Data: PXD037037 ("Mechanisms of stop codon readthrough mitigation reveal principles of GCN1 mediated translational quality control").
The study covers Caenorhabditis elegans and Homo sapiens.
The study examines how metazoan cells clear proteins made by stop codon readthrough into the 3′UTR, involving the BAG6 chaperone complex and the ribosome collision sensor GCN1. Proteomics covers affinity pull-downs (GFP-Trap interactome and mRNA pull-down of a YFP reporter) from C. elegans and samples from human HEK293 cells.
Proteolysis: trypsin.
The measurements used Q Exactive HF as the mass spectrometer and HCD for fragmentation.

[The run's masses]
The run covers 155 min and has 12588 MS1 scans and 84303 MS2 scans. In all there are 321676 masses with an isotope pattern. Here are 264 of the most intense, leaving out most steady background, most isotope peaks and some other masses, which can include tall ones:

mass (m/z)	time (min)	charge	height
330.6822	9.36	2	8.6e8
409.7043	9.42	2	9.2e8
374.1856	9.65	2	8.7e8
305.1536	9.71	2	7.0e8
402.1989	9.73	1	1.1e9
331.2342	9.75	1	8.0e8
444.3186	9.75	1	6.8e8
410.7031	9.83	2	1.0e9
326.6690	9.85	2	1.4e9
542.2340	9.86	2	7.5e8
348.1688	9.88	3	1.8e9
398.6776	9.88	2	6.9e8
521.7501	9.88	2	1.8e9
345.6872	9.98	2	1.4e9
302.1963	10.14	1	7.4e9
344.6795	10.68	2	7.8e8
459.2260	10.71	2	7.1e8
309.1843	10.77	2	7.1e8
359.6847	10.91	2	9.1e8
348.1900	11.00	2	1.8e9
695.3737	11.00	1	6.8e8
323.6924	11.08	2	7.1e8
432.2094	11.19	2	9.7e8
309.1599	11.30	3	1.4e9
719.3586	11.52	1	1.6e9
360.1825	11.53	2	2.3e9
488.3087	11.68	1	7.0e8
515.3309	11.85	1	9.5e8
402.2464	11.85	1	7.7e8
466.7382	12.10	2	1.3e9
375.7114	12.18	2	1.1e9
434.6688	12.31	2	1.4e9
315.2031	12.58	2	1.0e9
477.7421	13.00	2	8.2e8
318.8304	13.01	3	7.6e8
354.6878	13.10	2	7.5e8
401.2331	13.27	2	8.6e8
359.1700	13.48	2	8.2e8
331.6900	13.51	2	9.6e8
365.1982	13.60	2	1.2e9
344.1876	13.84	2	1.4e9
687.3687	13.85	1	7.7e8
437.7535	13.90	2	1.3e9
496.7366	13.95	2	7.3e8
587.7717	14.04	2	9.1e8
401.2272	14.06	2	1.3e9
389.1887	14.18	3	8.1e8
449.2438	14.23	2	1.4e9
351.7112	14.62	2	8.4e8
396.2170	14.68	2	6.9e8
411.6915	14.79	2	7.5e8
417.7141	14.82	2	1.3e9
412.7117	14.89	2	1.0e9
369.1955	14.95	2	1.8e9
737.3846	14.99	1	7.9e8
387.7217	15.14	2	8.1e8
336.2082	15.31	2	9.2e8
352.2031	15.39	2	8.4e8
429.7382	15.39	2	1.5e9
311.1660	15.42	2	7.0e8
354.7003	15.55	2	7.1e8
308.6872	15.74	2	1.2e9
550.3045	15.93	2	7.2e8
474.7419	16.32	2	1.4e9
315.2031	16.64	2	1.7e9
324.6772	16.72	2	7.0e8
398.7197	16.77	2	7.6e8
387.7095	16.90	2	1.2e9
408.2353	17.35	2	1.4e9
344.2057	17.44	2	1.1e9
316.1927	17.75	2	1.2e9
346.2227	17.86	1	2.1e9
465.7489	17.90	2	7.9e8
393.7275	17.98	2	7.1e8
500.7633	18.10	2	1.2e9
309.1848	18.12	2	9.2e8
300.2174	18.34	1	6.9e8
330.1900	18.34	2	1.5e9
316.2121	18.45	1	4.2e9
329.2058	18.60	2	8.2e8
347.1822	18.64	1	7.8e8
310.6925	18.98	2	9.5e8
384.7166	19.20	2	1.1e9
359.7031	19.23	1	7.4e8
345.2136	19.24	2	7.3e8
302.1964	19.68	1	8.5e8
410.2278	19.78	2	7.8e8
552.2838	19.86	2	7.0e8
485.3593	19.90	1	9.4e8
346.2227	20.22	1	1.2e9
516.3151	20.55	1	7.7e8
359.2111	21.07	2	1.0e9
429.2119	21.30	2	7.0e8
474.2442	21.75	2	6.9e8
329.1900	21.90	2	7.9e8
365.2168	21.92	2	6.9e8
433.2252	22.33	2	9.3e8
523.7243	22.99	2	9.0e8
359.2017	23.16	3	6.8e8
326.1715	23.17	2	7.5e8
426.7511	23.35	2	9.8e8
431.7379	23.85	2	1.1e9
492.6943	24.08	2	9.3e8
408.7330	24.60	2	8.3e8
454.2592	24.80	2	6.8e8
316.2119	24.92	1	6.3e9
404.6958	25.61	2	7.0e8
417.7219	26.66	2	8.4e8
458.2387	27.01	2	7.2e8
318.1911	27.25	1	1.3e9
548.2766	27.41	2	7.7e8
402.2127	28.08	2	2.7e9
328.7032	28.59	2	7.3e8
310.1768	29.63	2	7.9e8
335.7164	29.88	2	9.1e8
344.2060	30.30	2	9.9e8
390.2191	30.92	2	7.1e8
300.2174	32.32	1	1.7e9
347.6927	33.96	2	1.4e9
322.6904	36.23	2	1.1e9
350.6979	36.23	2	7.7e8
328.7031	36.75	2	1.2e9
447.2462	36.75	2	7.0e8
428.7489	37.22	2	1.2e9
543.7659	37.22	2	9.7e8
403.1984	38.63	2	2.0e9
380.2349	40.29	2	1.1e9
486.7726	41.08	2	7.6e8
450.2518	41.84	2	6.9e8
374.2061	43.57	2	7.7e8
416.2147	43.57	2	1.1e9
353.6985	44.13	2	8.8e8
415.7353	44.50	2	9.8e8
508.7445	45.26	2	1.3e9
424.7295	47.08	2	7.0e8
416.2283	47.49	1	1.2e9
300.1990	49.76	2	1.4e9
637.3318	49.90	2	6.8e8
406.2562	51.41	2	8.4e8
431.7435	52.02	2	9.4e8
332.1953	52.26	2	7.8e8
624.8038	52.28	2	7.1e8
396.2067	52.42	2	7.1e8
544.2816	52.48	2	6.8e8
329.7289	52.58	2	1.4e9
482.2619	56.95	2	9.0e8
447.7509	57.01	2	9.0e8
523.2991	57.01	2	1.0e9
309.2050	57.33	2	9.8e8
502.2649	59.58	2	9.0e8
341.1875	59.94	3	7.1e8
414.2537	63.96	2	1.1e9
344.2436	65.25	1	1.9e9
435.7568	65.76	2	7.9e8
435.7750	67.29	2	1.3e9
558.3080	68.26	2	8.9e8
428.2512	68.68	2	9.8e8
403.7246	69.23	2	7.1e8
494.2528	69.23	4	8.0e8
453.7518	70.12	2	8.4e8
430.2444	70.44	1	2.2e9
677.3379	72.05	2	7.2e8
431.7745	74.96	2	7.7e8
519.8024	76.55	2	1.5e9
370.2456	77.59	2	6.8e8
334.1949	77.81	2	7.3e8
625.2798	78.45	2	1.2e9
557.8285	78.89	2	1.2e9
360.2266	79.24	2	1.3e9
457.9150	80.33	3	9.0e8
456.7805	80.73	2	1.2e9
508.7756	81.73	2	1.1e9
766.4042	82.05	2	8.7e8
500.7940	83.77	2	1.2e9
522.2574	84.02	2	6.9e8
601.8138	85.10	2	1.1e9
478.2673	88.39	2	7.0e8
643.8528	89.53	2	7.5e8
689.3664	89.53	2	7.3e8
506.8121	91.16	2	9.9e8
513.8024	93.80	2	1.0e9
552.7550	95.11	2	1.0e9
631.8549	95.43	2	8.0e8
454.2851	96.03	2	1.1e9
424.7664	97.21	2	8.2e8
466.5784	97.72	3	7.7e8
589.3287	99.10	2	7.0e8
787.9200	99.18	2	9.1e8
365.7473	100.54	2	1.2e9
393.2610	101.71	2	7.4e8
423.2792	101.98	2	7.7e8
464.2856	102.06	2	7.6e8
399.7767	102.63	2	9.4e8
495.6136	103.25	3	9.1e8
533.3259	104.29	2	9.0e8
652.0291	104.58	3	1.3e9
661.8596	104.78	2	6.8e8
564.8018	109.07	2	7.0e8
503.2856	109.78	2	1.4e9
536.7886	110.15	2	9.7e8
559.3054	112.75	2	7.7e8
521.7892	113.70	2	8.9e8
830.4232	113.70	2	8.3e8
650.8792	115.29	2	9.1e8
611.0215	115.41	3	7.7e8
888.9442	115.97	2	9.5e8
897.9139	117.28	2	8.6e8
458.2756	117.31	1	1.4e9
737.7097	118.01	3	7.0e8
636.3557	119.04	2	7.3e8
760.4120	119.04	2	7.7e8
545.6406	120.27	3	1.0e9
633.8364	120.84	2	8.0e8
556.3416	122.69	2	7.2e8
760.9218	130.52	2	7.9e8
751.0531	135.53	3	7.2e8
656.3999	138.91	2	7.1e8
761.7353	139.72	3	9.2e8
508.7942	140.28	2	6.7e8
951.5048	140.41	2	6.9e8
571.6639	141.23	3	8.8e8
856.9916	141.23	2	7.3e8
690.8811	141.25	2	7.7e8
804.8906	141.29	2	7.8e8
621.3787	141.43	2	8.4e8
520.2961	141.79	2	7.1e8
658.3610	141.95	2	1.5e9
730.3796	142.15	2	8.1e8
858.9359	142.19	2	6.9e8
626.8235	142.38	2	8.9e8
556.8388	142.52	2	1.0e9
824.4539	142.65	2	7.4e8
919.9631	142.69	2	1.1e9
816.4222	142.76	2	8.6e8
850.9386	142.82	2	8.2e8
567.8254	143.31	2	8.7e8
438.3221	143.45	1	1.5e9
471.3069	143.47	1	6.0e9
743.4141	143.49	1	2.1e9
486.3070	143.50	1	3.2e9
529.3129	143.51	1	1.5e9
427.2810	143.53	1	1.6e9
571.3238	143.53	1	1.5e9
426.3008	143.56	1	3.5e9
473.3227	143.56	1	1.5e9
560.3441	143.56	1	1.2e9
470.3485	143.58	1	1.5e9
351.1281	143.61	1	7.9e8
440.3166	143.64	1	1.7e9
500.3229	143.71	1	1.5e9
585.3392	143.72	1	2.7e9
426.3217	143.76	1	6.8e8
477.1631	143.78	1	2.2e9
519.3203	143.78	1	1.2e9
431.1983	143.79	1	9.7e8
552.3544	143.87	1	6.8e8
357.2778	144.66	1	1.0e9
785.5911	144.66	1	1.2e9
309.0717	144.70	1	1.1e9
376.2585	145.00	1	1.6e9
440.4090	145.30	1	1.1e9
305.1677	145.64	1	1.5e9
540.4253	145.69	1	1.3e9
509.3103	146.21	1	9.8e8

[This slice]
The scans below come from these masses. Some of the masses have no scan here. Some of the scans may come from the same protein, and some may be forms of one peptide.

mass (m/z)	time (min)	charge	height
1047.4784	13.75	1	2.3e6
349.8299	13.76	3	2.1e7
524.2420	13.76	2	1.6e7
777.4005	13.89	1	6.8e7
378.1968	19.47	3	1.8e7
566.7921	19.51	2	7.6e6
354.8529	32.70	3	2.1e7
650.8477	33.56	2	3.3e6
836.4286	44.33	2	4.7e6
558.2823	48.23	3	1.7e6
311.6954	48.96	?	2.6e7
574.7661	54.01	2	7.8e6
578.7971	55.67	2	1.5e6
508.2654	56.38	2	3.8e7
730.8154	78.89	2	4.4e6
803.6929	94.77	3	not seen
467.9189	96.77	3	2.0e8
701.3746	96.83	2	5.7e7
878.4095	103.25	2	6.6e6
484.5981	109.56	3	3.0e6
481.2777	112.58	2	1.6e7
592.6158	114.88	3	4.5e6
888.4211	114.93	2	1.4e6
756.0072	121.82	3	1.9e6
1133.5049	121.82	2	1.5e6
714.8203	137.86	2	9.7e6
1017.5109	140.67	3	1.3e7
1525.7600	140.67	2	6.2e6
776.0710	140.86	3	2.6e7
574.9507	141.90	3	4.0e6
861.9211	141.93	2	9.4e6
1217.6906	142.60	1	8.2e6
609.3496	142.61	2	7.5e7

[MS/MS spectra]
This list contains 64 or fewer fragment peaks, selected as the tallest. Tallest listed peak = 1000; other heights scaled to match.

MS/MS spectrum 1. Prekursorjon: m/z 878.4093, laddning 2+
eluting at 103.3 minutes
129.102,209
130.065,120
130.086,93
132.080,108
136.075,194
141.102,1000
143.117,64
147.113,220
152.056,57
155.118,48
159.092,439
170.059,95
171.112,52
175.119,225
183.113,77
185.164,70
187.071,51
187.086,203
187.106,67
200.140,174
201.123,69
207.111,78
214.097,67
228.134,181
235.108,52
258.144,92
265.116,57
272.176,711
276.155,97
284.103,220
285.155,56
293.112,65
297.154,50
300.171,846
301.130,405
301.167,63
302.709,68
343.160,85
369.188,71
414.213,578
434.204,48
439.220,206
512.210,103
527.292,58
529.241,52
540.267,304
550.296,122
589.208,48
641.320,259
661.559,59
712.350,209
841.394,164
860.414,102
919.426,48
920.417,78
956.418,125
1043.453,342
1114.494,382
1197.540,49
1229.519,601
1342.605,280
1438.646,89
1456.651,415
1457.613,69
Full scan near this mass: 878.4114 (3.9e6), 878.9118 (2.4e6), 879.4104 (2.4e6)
Sequence: IWNLDASDEATTYEK [high]
Fragment assignments: y1 = 147.113, y2 = 276.155, y3 = 439.220, y4 = 540.267, y5 = 641.320, y6 = 712.350, y7 = 841.394, y8 = 956.418, y9 = 1043.453, y10 = 1114.494, y11 = 1229.519, y12 = 1342.605, y13 = 1456.651, b2 = 300.171, b3 = 414.213, b4 = 527.292, y1-H2O = 129.102, y1-NH3 = 130.086, y2-H2O = 258.144, y13-H2O = 1438.646, a2 = 272.176, internal DA = 187.071, internal NL-CO = 200.140, internal NL = 228.134, internal YE = 293.112, internal WN = 301.130, internal NLD = 343.160, internal WNLD = 529.241, imm(Y) = 136.075, imm(W) = 159.092

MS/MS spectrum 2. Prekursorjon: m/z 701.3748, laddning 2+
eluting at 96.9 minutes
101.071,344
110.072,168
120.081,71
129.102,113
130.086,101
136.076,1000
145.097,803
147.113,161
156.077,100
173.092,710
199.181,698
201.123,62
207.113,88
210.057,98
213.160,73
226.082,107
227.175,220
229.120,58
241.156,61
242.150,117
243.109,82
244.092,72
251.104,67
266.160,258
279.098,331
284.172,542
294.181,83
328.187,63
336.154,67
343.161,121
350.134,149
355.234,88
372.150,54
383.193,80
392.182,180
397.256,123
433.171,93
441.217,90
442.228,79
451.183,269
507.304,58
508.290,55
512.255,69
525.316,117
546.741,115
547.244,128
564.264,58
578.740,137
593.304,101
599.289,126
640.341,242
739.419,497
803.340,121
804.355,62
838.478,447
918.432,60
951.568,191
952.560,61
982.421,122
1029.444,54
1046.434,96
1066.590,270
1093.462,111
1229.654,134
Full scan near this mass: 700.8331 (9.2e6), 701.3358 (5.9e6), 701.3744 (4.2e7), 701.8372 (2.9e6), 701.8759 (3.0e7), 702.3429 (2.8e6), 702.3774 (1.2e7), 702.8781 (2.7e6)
Sequence: TAYDLVVDQIHK [high]
Fragment assignments: y1 = 147.113, y2 = 284.172, y3 = 397.256, y4 = 525.316, y5 = 640.341, y7 = 838.478, y8 = 951.568, y9 = 1066.590, y10 = 1229.654, b2 = 173.092, b3 = 336.154, b4 = 451.183, b5 = 564.264, y1-H2O = 129.102, y1-NH3 = 130.086, y2-H2O = 266.160, y4-H2O = 507.304, y4-NH3 = 508.290, b4-H2O = 433.171, a2 = 145.097, internal DL-CO = 201.123, internal LV = 213.160, internal DL = 229.120, internal QI = 242.150, internal DQ = 244.092, internal YD-CO = 251.104, internal YD = 279.098, internal DLV = 328.187, internal VDQ = 343.161, internal AYD = 350.134, internal YDL = 392.182, internal VVDQ = 442.228, imm(Q) = 101.071, imm(H) = 110.072, imm(Y) = 136.076
Likely co-fragmented peptide: IIQNEGM(+15.99)SAM(+15.99)FK (2+), giving b2 = 227.175, y2 = 294.181, b3 = 355.234, y3 = 441.217, y4 = 512.255, y5 = 599.289, y7 = 803.340, y9 = 1046.434

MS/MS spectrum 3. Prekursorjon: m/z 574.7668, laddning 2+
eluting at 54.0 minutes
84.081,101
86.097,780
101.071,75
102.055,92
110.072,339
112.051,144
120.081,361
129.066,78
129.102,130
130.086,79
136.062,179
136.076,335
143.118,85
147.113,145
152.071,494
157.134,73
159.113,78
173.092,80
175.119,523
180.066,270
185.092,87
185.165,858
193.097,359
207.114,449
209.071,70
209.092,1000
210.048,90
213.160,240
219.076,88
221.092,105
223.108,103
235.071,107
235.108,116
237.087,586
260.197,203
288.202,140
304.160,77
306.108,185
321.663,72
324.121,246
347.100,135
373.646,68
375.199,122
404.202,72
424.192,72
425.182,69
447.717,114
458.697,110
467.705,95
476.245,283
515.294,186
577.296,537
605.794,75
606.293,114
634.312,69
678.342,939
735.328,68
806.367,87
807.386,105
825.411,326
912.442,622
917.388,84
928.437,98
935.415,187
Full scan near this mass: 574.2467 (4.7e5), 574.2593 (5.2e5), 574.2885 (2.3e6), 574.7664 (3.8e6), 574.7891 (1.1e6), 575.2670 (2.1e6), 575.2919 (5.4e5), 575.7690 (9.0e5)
Sequence: no reliable match

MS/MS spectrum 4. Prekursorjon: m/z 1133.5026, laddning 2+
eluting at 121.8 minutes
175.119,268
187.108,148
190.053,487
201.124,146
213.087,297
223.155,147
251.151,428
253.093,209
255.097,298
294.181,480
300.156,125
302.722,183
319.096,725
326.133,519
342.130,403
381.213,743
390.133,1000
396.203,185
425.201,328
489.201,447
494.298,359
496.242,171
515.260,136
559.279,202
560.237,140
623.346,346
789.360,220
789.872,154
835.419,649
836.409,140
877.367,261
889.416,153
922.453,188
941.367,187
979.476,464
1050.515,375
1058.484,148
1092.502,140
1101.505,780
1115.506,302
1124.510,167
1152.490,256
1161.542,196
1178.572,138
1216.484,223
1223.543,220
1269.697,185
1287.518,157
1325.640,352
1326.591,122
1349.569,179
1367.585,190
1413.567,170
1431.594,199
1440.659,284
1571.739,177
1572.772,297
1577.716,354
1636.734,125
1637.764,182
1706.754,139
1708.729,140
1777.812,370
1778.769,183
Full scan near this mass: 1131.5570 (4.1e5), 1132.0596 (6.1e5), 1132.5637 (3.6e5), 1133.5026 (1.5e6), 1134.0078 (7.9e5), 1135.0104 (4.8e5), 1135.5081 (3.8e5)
Sequence: (+42.01)-M(+15.99)EAVAEHDFQAGSPDELSFK [high]
Fragment assignments: y2 = 294.181, y3 = 381.213, y4 = 494.298, y5 = 623.346, y7 = 835.419, y8 = 922.453, y9 = 979.476, y10 = 1050.515, y11 = 1178.572, y12 = 1325.640, y13 = 1440.659, y14 = 1577.716, y14^2 = 789.360, y15 = 1706.754, y16 = 1777.812, y16^2 = 889.416, b1 = 190.053, b2 = 319.096, b3 = 390.133, b4 = 489.201, b5 = 560.237, b8 = 941.367, b10 = 1216.484, b11 = 1287.518, b13 = 1431.594, y11-NH3 = 1161.542, b2-CH4SO = 255.097, b3-CH4SO = 326.133, b4-CH4SO = 425.201, b5-CH4SO = 496.242, b8-CH4SO = 877.367, b10-CH4SO = 1152.490, b13-CH4SO = 1367.585, b13-H2O = 1413.567, precursor-CH4SO^2 = 1101.505, precursor-H2O^2 = 1124.510, internal LS = 201.124, internal PD = 213.087, internal HD = 253.093, internal EAV = 300.156, internal PDE = 342.130

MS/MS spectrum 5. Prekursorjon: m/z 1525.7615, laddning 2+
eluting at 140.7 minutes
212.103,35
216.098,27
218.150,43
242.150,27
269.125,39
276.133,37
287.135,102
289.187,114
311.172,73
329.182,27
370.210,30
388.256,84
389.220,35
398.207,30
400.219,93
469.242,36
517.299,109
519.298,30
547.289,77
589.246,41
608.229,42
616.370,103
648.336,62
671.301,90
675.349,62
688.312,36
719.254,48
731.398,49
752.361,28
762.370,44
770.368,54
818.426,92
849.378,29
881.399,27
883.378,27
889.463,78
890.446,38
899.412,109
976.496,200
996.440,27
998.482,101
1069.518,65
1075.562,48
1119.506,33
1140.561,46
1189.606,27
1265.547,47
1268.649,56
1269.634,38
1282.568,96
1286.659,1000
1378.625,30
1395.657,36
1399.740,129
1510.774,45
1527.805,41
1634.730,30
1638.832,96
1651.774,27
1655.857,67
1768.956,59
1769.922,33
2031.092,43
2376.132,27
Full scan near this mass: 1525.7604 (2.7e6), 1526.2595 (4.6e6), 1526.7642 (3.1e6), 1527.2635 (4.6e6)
Sequence: ASQLFQSQDNYIQQIPNVSASDVEVAAK [high]
Fragment assignments: y2 = 218.150, y3 = 289.187, y4 = 388.256, y5 = 517.299, y6 = 616.370, y7 = 731.398, y8 = 818.426, y9 = 889.463, y10 = 976.496, y11 = 1075.562, y12 = 1189.606, y13 = 1286.659, y14 = 1399.740, y15 = 1527.805, y16 = 1655.857, y17 = 1768.956, b3 = 287.135, b4 = 400.219, b5 = 547.289, b6 = 675.349, b8 = 890.446, b10 = 1119.506, b11 = 1282.568, b12 = 1395.657, b14 = 1651.774, y13-H2O = 1268.649, y13-NH3 = 1269.634, y15-NH3 = 1510.774, y16-NH3 = 1638.832, b3-H2O = 269.125, b11-NH3 = 1265.547, b12-NH3 = 1378.625, internal PN = 212.103, internal SQ = 216.098, internal QL = 242.150, internal FQ = 276.133, internal PNV = 311.172, internal SQL = 329.182, internal IQQ = 370.210, internal QLF = 389.220, internal PNVSA = 469.242

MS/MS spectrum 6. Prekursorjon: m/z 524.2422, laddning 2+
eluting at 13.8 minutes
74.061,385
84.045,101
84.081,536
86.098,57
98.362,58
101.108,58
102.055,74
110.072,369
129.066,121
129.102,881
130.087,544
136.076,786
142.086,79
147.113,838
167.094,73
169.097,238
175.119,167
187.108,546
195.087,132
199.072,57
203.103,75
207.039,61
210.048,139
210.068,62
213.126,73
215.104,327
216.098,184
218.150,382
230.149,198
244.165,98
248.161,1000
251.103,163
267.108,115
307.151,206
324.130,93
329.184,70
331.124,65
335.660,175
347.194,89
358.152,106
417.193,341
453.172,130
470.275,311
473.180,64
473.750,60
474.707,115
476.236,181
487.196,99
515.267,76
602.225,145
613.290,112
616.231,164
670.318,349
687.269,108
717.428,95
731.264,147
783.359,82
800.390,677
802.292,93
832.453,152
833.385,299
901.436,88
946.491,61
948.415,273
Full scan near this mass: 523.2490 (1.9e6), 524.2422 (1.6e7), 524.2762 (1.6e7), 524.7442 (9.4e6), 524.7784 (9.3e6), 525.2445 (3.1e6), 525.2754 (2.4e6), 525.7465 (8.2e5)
Sequence: VDYGHEEAK [high]
Fragment assignments: y1 = 147.113, y2 = 218.150, y3 = 347.194, y4 = 476.236, y5 = 613.290, y5^2 = 307.151, y6 = 670.318, y6^2 = 335.660, y7 = 833.385, y7^2 = 417.193, y8 = 948.415, y8^2 = 474.707, b2 = 215.104, y1-H2O = 129.102, y1-NH3 = 130.087, y3-H2O = 329.184, a2 = 187.108, internal GH-CO = 167.094, internal GH = 195.087, internal HE = 267.108, internal GHE = 324.130, internal YGH = 358.152, internal GHEE = 453.172, internal DYGH = 473.180, internal YGHE = 487.196, imm(E-H2O) = 84.045, imm(K-NH3) = 84.081, imm(K) = 101.108, imm(E) = 102.055, imm(H) = 110.072, imm(Y) = 136.076
Likely co-fragmented peptide: TNDVRVDTK (2+), giving b2 = 216.098, y2 = 248.161, b3 = 331.124, y6 = 717.428, b7 = 800.390, y7 = 832.453, b8 = 901.436, y8 = 946.491

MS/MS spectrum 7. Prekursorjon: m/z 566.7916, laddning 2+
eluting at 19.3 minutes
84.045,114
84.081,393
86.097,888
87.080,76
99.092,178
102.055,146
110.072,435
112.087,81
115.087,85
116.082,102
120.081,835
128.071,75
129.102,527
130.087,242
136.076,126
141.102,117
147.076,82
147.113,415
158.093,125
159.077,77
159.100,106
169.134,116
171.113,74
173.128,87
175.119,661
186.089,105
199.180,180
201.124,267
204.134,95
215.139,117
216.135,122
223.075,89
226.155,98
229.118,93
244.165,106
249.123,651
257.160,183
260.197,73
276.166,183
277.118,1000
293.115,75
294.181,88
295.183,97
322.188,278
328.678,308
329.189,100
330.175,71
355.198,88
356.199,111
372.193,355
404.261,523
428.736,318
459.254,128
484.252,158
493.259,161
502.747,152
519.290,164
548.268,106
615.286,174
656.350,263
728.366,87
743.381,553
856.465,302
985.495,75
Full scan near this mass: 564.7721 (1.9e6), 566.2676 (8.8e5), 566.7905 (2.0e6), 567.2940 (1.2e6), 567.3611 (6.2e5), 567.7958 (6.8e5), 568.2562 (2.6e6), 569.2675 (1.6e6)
Sequence: FEISHDTRK [high]
Fragment assignments: y1 = 147.113, y3 = 404.261, y4 = 519.290, y5 = 656.350, y5^2 = 328.678, y6 = 743.381, y6^2 = 372.193, y7 = 856.465, y7^2 = 428.736, y8^2 = 493.259, b2 = 277.118, y1-H2O = 129.102, y1-NH3 = 130.087, y8-H2O^2 = 484.252, a2 = 249.123, internal IS-CO = 173.128, internal IS = 201.124, imm(E-H2O) = 84.045, imm(K-NH3) = 84.081, imm(L/I) = 86.097, imm(E) = 102.055, imm(H) = 110.072, imm(R-NH3) = 112.087, imm(F) = 120.081

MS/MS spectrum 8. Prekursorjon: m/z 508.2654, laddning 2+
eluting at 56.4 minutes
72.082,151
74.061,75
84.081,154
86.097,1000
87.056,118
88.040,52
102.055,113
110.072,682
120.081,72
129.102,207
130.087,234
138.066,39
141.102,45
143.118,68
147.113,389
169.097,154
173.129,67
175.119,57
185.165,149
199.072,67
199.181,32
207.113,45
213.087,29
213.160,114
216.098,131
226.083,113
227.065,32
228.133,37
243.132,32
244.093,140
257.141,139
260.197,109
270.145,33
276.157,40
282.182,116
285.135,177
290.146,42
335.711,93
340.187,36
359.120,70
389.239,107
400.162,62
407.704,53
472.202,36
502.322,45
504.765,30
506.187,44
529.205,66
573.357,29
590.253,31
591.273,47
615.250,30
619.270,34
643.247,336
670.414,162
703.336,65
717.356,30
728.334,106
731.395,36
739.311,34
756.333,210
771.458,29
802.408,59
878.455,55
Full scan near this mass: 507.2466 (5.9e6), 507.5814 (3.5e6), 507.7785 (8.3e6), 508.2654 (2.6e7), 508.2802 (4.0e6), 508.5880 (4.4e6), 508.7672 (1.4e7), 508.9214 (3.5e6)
Sequence: HFDENLIK [high]
Fragment assignments: y1 = 147.113, y2 = 260.197, y6 = 731.395, y7 = 878.455, b2 = 285.135, b3 = 400.162, b4 = 529.205, b5 = 643.247, b6 = 756.333, y1-H2O = 129.102, y1-NH3 = 130.087, b6-NH3 = 739.311, a2 = 257.141, a5 = 615.250, a6 = 728.334, internal NL = 228.133, internal DEN = 359.120, internal DENL = 472.202, internal FDEN = 506.187, imm(K-NH3) = 84.081, imm(L/I) = 86.097, imm(N) = 87.056, imm(D) = 88.040, imm(E) = 102.055, imm(H) = 110.072, imm(F) = 120.081
Likely co-fragmented peptide: NETPAILEK (2+), giving b2 = 244.093, y2 = 276.157, y3 = 389.239, y4 = 502.322, y5 = 573.357, y6 = 670.414, y7 = 771.458

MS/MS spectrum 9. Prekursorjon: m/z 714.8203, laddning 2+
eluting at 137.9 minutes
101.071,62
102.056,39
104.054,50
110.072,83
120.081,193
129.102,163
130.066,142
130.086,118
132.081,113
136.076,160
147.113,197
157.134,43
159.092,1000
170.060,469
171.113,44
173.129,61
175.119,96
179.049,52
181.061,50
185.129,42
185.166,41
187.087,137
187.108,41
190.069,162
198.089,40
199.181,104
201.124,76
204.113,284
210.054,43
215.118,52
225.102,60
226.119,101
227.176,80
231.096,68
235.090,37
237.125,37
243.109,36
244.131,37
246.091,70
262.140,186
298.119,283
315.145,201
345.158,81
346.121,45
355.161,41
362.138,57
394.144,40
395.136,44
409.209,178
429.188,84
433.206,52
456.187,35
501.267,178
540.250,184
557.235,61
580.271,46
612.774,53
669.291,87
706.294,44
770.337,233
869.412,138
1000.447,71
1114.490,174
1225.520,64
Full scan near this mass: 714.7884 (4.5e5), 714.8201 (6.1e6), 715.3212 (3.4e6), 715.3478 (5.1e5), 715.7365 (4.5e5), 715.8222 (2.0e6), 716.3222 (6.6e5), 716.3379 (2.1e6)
Sequence: WQNMVTEMFDK [high]
Fragment assignments: y1 = 147.113, y2 = 262.140, y3 = 409.209, y4 = 540.250, y5 = 669.291, y6 = 770.337, y7 = 869.412, y8 = 1000.447, y9 = 1114.490, b2 = 315.145, b3 = 429.188, y1-H2O = 129.102, y1-NH3 = 130.086, y2-H2O = 244.131, y10-NH3 = 1225.520, y10-H2O^2 = 612.774, b2-NH3 = 298.119, internal VT-CO = 173.129, internal VT = 201.124, internal TE = 231.096, internal QN = 243.109, internal NM = 246.091, internal NMV = 345.158, internal TEM = 362.138, internal MFD = 394.144, imm(Q) = 101.071, imm(E) = 102.056, imm(M) = 104.054, imm(F) = 120.081, imm(W) = 159.092

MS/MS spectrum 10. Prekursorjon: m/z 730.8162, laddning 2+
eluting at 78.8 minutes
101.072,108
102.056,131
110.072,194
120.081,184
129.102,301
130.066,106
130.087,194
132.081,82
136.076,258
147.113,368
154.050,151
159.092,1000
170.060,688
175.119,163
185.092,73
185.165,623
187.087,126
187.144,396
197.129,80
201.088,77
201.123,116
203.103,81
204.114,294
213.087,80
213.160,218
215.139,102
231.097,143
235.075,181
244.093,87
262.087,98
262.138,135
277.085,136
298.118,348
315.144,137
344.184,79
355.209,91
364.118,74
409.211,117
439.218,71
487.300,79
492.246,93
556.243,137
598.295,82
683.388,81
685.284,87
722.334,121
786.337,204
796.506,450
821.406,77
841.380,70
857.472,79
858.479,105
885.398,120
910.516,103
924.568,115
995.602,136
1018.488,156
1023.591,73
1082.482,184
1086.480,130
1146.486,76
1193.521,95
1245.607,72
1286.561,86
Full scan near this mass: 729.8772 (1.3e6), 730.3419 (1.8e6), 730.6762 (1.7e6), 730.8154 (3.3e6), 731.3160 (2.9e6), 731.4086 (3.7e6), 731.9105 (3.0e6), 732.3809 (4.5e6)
Relative to scan 9, the neutral mass is about 31.99 Da heavier. Recurring here: scan 9's b2, y1, y2 and y3. Moved by the same mass: scan 9's y9 to 1146.486.
Sequence: WQNM(+15.99)VTEM(+15.99)FDK [high]
Fragment assignments: y1 = 147.113, y2 = 262.138, y3 = 409.211, y4 = 556.243, y5 = 685.284, y6 = 786.337, y7 = 885.398, y9 = 1146.486, b2 = 315.144, y1-H2O = 129.102, y1-NH3 = 130.087, y4-CH4SO = 492.246, y6-CH4SO = 722.334, y7-CH4SO = 821.406, y9-CH4SO = 1082.482, b2-NH3 = 298.118, b7-CH4SO = 841.380, imm(Q) = 101.072, imm(E) = 102.056, imm(F) = 120.081, imm(W) = 159.092
Likely co-fragmented peptide: RLANVEVQLYEK (2+), giving y3 = 439.218, b6 = 683.388, b8 = 910.516, b9 = 1023.591

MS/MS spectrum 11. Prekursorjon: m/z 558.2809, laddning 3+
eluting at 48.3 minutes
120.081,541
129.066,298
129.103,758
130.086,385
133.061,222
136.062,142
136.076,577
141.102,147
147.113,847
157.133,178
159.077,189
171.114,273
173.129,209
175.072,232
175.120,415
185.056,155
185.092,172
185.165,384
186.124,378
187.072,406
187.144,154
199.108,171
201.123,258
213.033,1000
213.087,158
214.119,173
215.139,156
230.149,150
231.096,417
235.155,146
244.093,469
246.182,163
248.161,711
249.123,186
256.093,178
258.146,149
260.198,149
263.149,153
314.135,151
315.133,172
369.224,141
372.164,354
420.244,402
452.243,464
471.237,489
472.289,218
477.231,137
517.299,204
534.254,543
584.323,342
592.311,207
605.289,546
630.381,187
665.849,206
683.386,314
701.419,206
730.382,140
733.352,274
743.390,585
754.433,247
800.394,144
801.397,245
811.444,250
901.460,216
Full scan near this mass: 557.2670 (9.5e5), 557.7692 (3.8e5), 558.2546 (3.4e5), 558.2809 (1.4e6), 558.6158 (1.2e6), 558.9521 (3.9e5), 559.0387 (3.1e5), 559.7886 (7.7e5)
Sequence: YAHVIVAGEGAAGNN(+0.98)TK [medium]; else YAHVIVAGEGAAGN(+0.98)NTK [very low]
Fragment assignments, taking the likeliest candidate: y1 = 147.113, y2 = 248.161, y4 = 477.231, y5 = 534.254, y6 = 605.289, y8 = 733.352, b3 = 372.164, b4 = 471.237, b5 = 584.323, b6 = 683.386, b7 = 754.433, b8 = 811.444, y1-H2O = 129.103, y1-NH3 = 130.086, y2-H2O = 230.149, internal GEG = 244.093, imm(Y) = 136.076

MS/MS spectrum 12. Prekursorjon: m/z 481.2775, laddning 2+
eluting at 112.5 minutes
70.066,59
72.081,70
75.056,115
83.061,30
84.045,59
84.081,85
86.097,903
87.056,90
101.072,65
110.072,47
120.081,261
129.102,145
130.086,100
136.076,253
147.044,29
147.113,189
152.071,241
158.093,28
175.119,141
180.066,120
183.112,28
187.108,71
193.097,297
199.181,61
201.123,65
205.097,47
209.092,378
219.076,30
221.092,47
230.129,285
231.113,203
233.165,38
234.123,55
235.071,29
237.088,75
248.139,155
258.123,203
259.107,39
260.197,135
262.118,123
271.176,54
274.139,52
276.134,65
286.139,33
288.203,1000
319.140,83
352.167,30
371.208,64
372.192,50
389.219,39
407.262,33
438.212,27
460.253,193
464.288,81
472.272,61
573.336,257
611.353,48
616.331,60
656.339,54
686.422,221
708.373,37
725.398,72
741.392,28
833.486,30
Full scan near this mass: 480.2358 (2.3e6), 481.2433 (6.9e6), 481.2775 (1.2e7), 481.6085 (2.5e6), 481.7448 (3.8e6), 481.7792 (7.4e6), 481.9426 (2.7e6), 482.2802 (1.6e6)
Sequence: QFLLGDIR [high]
Fragment assignments: y1 = 175.119, y2 = 288.203, y4 = 460.253, y5 = 573.336, y6 = 686.422, y7 = 833.486, b2 = 276.134, b3 = 389.219, y1-NH3 = 158.093, y2-NH3 = 271.176, b2-H2O = 258.123, b2-NH3 = 259.107, b3-H2O = 371.208, b3-NH3 = 372.192, b6-H2O = 656.339, a1 = 101.072, a2 = 248.139, precursor-H2O^2 = 472.272, internal LGD = 286.139, imm(Q-NH3) = 84.045, imm(L/I) = 86.097, imm(F) = 120.081

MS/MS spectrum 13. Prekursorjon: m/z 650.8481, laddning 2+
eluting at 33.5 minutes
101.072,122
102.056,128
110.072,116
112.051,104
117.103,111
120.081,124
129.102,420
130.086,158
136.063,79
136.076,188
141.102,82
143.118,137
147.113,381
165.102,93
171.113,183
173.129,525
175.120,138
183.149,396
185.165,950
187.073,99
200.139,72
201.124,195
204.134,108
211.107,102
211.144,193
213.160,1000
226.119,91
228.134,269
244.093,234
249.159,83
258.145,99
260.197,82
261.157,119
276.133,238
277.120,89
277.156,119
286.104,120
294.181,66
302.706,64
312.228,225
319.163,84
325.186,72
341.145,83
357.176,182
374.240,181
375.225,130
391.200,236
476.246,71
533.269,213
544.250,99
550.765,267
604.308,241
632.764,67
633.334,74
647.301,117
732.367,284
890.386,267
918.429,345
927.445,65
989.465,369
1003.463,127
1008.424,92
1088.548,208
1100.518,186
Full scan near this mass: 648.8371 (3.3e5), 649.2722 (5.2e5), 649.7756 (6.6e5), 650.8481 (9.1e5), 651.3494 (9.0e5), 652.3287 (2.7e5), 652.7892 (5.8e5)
Sequence: VIVAGEGAAGNNTK [high]
Fragment assignments: y1 = 147.113, y4 = 476.246, y5 = 533.269, y6 = 604.308, y8 = 732.367, y10 = 918.429, y11 = 989.465, b2 = 213.160, b3 = 312.228, y1-H2O = 129.102, y1-NH3 = 130.086, a2 = 185.165, internal VAG = 228.134, internal GEG = 244.093, internal VAGE = 357.176, imm(E) = 102.056

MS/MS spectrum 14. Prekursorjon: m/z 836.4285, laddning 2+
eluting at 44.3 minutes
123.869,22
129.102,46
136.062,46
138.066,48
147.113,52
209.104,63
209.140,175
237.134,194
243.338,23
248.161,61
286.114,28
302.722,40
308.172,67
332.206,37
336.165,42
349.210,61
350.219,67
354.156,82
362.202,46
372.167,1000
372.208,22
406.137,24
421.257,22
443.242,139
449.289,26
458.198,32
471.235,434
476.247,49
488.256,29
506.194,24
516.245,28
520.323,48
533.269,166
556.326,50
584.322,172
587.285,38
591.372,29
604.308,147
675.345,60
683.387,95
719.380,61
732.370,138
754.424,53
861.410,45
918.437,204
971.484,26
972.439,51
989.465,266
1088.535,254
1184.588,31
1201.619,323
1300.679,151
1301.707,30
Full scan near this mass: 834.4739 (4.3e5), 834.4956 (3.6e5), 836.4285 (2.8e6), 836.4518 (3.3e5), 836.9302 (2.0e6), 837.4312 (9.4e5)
Compared with scan 13, this peptide measures about 371.16 Da heavier. The peaks in common include that scan's y1, y4, y5, y6, y8, y10 and y11. Moved by the same mass: scan 13's b2 to 584.322 (b5 here), b3 to 683.387 (b6 here).
Sequence: YAHVIVAGEGAAGNNTK [high]
Fragment assignments: y1 = 147.113, y2 = 248.161, y3 = 362.202, y4 = 476.247, y5 = 533.269, y6 = 604.308, y7 = 675.345, y8 = 732.370, y9 = 861.410, y10 = 918.437, y11 = 989.465, y12 = 1088.535, y13 = 1201.619, y14 = 1300.679, y15^2 = 719.380, b3 = 372.167, b4 = 471.235, b5 = 584.322, b6 = 683.387, b7 = 754.424, y1-H2O = 129.102, y5-NH3 = 516.245, y6-NH3 = 587.285, y11-NH3 = 972.439, y13-NH3 = 1184.588, b3-H2O = 354.156, a4 = 443.242, a5 = 556.326, internal AH = 209.104, internal HV-CO = 209.140, internal HV = 237.134, internal GNN = 286.114, internal AHV = 308.172, internal HVI = 350.219, internal AHVI = 421.257, internal HVIV = 449.289

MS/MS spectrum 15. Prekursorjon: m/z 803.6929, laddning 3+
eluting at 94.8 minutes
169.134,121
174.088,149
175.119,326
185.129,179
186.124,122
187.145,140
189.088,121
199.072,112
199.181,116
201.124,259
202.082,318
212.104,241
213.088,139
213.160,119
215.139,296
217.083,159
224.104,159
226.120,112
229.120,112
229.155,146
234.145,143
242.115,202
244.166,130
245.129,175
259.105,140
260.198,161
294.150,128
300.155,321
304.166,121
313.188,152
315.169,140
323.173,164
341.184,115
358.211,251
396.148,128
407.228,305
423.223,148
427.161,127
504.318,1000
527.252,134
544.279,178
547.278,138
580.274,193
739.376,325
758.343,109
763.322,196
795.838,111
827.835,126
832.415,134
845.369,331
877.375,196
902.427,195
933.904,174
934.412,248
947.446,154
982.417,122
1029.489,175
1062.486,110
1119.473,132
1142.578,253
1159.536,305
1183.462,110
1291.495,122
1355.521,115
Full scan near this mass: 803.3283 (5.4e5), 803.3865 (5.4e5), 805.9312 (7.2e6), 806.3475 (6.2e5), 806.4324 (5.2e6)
Sequence: NSGANVIVEAVGDHGC(+57.02)EYM(+15.99)TGGR [fairly high]
Fragment assignments: y1 = 175.119, y10 = 1183.462, y12 = 1355.521, y14^2 = 763.322, y15^2 = 827.835, y16^2 = 877.375, y17^2 = 933.904, b2 = 202.082, b3 = 259.105, y10-CH4SO = 1119.473, y15-CH4SO^2 = 795.838, y16-CH4SO^2 = 845.369, b5-NH3 = 427.161, a2 = 174.088, y17^2+i = 934.412

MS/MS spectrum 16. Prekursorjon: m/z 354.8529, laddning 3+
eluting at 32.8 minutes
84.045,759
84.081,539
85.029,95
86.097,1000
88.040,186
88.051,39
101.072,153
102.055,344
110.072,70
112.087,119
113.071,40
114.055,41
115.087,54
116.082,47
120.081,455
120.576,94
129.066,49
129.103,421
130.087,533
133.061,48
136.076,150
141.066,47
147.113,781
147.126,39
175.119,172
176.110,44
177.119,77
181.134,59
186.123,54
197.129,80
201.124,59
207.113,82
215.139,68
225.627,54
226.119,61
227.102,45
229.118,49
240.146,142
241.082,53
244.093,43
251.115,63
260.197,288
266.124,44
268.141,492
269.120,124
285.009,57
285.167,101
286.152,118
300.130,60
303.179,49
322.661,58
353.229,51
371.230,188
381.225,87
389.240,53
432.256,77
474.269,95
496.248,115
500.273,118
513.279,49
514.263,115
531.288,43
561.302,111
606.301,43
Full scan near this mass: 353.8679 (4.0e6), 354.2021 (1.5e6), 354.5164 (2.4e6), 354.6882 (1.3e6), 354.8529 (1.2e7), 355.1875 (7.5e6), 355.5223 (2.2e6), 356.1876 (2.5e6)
Sequence: RTLEDDSVK [low]
Fragment assignments: y1 = 147.113, b3^2 = 186.123, b4 = 500.273, y1-H2O = 129.103, y1-NH3 = 130.087, b2-H2O = 240.146, b2-H2O^2 = 120.576, b3-H2O = 353.229, b3-H2O^2 = 177.119, imm(E-H2O) = 84.045, imm(K-NH3) = 84.081, imm(L/I) = 86.097, imm(D) = 88.040, imm(E) = 102.055, imm(R-NH3) = 112.087

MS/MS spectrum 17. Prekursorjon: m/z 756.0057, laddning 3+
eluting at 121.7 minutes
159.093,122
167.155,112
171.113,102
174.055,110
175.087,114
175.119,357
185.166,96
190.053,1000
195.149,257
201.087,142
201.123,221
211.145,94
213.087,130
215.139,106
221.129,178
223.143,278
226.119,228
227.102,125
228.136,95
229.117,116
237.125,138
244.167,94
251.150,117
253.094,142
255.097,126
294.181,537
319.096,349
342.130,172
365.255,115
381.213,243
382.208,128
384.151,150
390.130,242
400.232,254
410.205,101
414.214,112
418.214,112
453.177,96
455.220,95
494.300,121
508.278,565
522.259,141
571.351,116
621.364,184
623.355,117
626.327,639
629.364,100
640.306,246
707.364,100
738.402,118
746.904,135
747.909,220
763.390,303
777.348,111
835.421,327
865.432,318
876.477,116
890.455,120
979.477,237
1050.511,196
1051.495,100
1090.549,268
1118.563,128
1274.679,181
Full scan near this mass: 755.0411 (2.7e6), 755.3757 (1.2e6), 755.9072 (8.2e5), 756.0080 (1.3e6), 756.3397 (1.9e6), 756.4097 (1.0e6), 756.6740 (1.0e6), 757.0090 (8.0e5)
Same neutral mass as scan 4, at another charge and at about the same time. Recurring here: that scan's b2, b3, y2, y3, y4, y7, y9 and y10.
Sequence: (+42.01)-M(+15.99)EAVAEHDFQAGSPDELSFK [fairly high]
Fragment assignments: y2 = 294.181, y3 = 381.213, y4 = 494.300, y7 = 835.421, y7^2 = 418.214, y9 = 979.477, y10 = 1050.511, b1 = 190.053, b2 = 319.096, b3 = 390.130, b2-CH4SO = 255.097, internal PDE = 342.130, internal AEHD = 453.177

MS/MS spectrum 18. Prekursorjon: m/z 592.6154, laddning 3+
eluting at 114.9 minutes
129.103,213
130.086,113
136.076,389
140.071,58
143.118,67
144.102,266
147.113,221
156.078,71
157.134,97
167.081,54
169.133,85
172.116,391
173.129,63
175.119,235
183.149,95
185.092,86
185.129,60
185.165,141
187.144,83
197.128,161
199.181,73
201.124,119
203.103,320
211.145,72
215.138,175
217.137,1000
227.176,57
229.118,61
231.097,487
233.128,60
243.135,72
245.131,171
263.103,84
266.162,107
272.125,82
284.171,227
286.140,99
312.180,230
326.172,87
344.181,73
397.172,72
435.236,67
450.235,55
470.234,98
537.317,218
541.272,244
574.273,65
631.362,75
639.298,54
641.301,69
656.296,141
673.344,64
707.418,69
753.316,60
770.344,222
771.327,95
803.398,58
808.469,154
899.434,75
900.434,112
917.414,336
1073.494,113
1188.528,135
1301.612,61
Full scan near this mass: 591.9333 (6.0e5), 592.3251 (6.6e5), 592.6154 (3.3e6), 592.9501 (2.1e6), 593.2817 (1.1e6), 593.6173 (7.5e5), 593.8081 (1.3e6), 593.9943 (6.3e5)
Sequence: MLTELDGVFNDAGEHK [high]
Fragment assignments: y1 = 147.113, y2 = 284.171, y4 = 470.234, y5 = 541.272, y6 = 656.296, y7 = 770.344, y8 = 917.414, y10 = 1073.494, y11 = 1188.528, y12 = 1301.612, b2 = 245.131, y1-H2O = 129.103, y1-NH3 = 130.086, y2-H2O = 266.162, y7-NH3 = 753.316, a2 = 217.137, internal DGV = 272.125, internal LDG = 286.140, internal LTE-H2O = 326.172, internal LTE = 344.181

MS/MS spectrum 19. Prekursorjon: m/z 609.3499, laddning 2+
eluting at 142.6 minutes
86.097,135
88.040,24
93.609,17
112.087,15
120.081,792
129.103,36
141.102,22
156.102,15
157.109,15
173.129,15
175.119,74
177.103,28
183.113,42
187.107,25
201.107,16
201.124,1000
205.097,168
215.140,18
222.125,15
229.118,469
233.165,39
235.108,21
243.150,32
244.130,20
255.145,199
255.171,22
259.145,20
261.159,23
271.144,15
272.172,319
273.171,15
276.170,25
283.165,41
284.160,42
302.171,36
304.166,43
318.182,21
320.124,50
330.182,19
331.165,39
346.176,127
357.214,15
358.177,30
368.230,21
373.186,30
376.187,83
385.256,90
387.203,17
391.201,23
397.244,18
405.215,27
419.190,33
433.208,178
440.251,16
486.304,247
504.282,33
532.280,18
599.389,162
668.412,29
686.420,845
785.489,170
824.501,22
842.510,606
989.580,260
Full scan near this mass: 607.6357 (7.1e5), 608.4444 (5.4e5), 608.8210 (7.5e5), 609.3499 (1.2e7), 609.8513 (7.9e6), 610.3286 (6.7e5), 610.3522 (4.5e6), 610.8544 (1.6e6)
Sequence: DLFGVSLTIPR [high]
Fragment assignments: y1 = 175.119, y2 = 272.172, y3 = 385.256, y4 = 486.304, y5 = 599.389, y6 = 686.420, y7 = 785.489, y8 = 842.510, y9 = 989.580, b2 = 229.118, b3 = 376.187, b4 = 433.208, b5 = 532.280, y1-H2O = 157.109, y2-NH3 = 255.145, y3-NH3 = 368.230, y6-H2O = 668.412, y8-H2O = 824.501, b3-H2O = 358.177, a1 = 88.040, a2 = 201.124, a4 = 405.215, a5 = 504.282, internal FG-CO = 177.103, internal VS = 187.107, internal FG = 205.097, internal LT = 215.140, internal LF-CO = 233.165, internal GVS = 244.130, internal LF = 261.159, internal SLT-H2O = 284.160, internal SLT = 302.171, internal FGV = 304.166, internal LFG = 318.182, internal GVSL = 357.214, internal FGVS = 391.201, imm(L/I) = 86.097, imm(R-NH3) = 112.087, imm(F) = 120.081

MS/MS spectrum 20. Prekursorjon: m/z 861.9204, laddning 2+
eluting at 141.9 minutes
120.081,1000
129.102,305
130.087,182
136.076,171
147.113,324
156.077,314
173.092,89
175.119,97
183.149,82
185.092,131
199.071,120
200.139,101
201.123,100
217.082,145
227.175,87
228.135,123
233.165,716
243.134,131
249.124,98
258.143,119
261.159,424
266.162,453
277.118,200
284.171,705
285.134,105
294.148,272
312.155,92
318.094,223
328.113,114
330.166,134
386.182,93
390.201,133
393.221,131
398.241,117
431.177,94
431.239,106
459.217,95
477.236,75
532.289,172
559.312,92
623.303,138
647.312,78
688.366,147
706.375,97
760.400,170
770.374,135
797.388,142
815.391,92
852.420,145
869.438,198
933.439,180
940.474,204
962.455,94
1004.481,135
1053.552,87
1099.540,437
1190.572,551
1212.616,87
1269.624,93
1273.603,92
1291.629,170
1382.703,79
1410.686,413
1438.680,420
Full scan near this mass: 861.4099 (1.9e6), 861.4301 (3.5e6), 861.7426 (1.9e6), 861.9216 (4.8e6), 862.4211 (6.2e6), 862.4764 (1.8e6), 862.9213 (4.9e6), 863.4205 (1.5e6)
Sequence: LFESELAYFTEVM(+15.99)K [high]
Fragment assignments: y1 = 147.113, y2 = 294.148, y3 = 393.221, y5 = 623.303, y6 = 770.374, y7 = 933.439, y8 = 1004.481, b2 = 261.159, b3 = 390.201, b4 = 477.236, y1-H2O = 129.102, y1-NH3 = 130.087, y2-NH3 = 277.118, y5-CH4SO = 559.312, y6-CH4SO = 706.375, y7-CH4SO = 869.438, y8-CH4SO = 940.474, y9-H2O = 1099.540, b4-H2O = 459.217, a2 = 233.165, internal SEL-H2O = 312.155, internal SEL = 330.166, imm(F) = 120.081, imm(Y) = 136.076

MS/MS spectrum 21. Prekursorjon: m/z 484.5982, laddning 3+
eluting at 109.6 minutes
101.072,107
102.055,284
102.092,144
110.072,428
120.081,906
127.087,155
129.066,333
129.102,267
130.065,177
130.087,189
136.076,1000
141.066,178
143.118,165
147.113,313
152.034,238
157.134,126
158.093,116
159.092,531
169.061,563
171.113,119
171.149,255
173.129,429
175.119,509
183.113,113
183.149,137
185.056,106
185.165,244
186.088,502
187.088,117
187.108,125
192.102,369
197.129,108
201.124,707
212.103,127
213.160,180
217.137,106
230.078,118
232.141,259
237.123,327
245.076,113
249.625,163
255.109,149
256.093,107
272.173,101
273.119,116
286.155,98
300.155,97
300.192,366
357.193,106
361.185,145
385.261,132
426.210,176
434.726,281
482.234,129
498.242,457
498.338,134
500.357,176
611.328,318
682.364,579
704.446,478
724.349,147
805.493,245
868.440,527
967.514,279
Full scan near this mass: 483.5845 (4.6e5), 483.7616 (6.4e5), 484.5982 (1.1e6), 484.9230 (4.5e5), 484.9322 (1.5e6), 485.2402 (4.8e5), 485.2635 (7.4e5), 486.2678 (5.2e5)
Sequence: GQSLVVWAIHEGR [high]
Fragment assignments: y1 = 175.119, y2 = 232.141, y3 = 361.185, y4 = 498.242, y4^2 = 249.625, y5 = 611.328, y6 = 682.364, y7 = 868.440, y7^2 = 434.726, y8 = 967.514, b2 = 186.088, b3 = 273.119, y7-NH3^2 = 426.210, b2-NH3 = 169.061, b3-H2O = 255.109, b3-NH3 = 256.093, a2 = 158.093, internal SLV = 300.192, internal VWA = 357.193, imm(Q) = 101.072, imm(E) = 102.055, imm(H) = 110.072, imm(W) = 159.092

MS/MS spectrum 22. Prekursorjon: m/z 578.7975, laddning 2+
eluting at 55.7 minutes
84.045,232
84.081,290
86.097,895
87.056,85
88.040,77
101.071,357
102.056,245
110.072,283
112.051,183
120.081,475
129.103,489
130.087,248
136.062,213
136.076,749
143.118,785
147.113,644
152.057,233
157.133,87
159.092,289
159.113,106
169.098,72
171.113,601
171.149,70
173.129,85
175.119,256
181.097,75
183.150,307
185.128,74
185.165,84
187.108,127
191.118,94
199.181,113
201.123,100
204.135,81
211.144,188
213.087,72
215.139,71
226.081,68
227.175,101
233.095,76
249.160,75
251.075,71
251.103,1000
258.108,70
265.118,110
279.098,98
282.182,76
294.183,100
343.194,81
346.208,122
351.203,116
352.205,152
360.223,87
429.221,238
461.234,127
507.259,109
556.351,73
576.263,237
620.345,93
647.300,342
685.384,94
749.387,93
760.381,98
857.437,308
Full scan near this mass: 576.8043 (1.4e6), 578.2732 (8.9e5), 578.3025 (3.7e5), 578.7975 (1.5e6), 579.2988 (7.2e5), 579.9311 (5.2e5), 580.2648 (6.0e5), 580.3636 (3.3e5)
Sequence: GLEPLAN(+0.98)DAQK [high]
Fragment assignments: y1 = 147.113, y3 = 346.208, y4 = 461.234, y5 = 576.263, y6 = 647.300, y7 = 760.381, y8 = 857.437, y8^2 = 429.221, b2 = 171.113, y1-H2O = 129.103, y1-NH3 = 130.087, a2 = 143.118, internal PLA = 282.182, imm(E-H2O) = 84.045, imm(K-NH3) = 84.081, imm(L/I) = 86.097, imm(D) = 88.040, imm(Q) = 101.071, imm(E) = 102.056

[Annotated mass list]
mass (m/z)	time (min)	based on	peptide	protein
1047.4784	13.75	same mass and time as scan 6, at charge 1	VDYGHEEAK	glutamate synthase (NADH) (K8F7V7)
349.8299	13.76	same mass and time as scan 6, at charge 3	VDYGHEEAK	glutamate synthase (NADH) (K8F7V7)
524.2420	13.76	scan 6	VDYGHEEAK	glutamate synthase (NADH) (K8F7V7)
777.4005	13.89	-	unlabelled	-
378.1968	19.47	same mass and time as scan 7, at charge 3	FEISHDTRK	hpo-19
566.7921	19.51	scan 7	FEISHDTRK	hpo-19
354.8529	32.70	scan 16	RTLEDDSVK (only a guess)	a variant or close relative of hpo-19, if the peptide is right
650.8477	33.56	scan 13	VIVAGEGAAGNNTK	ucr-2.2
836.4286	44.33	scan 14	YAHVIVAGEGAAGNNTK	ucr-2.2
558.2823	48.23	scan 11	YAHVIVAGEGAAGNN(+0.98)TK (site uncertain)	ucr-2.2
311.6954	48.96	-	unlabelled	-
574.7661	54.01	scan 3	unlabelled	-
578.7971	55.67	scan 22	GLEPLAN(+0.98)DAQK	msa-1
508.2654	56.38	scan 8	HFDENLIK	rnst-2
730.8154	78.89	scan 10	WQNM(+15.99)VTEM(+15.99)FDK	msa-1
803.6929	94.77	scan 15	NSGANVIVEAVGDHGC(+57.02)EYM(+15.99)TGGR	glutamate synthase (NADH) (K8F7V7)
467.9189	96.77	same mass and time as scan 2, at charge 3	TAYDLVVDQIHK	ucr-2.2
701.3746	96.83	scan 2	TAYDLVVDQIHK	ucr-2.2
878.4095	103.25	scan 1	IWNLDASDEATTYEK	wdr-12
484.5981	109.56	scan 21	GQSLVVWAIHEGR	glutamate synthase (NADH) (K8F7V7)
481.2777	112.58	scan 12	QFLLGDIR	rnst-2
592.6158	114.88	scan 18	MLTELDGVFNDAGEHK	glutamate synthase (NADH) (K8F7V7)
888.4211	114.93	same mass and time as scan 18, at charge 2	MLTELDGVFNDAGEHK	glutamate synthase (NADH) (K8F7V7)
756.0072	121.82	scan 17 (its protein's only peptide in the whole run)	(+42.01)-M(+15.99)EAVAEHDFQAGSPDELSFK	sem-5 (rests on one peptide)
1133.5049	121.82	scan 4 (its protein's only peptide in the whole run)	(+42.01)-M(+15.99)EAVAEHDFQAGSPDELSFK	sem-5 (rests on one peptide)
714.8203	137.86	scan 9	WQNMVTEMFDK	msa-1
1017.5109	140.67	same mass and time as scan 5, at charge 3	ASQLFQSQDNYIQQIPNVSASDVEVAAK	ucr-2.2
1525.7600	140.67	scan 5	ASQLFQSQDNYIQQIPNVSASDVEVAAK	ucr-2.2
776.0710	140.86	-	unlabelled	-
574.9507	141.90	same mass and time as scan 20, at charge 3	LFESELAYFTEVM(+15.99)K	rnst-2
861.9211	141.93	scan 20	LFESELAYFTEVM(+15.99)K	rnst-2
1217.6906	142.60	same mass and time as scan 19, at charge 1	DLFGVSLTIPR	ucr-2.2
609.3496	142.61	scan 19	DLFGVSLTIPR	ucr-2.2

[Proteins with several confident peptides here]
- Scans 2, 5, 11, 13, 14 and 19: 5 peptides of Peptidase M16 N-terminal domain-containing protein (ucr-2.2, Q22370). These scans cover residues 101-111, 150-161, 249-265 and 372-399 of its 422 residues.
- Scans 6, 15, 18 and 21: 4 peptides of glutamate synthase (NADH) (CELE_W07E11.1, K8F7V7). These scans cover residues 1287-1302, 1425-1447, 2018-2026 and 2140-2152 of its 2185 residues.
- Scans 8, 12 and 20: 3 peptides of Ribonuclease T2 protein rnst-2 (rnst-2, O61887). These scans cover residues 81-88, 127-140 and 191-198 of its 279 residues.
- Scans 9, 10 and 22: 2 peptides of Transmembrane protein (msa-1, P91844). These scans cover residues 84-94 and 129-139 of its 174 residues.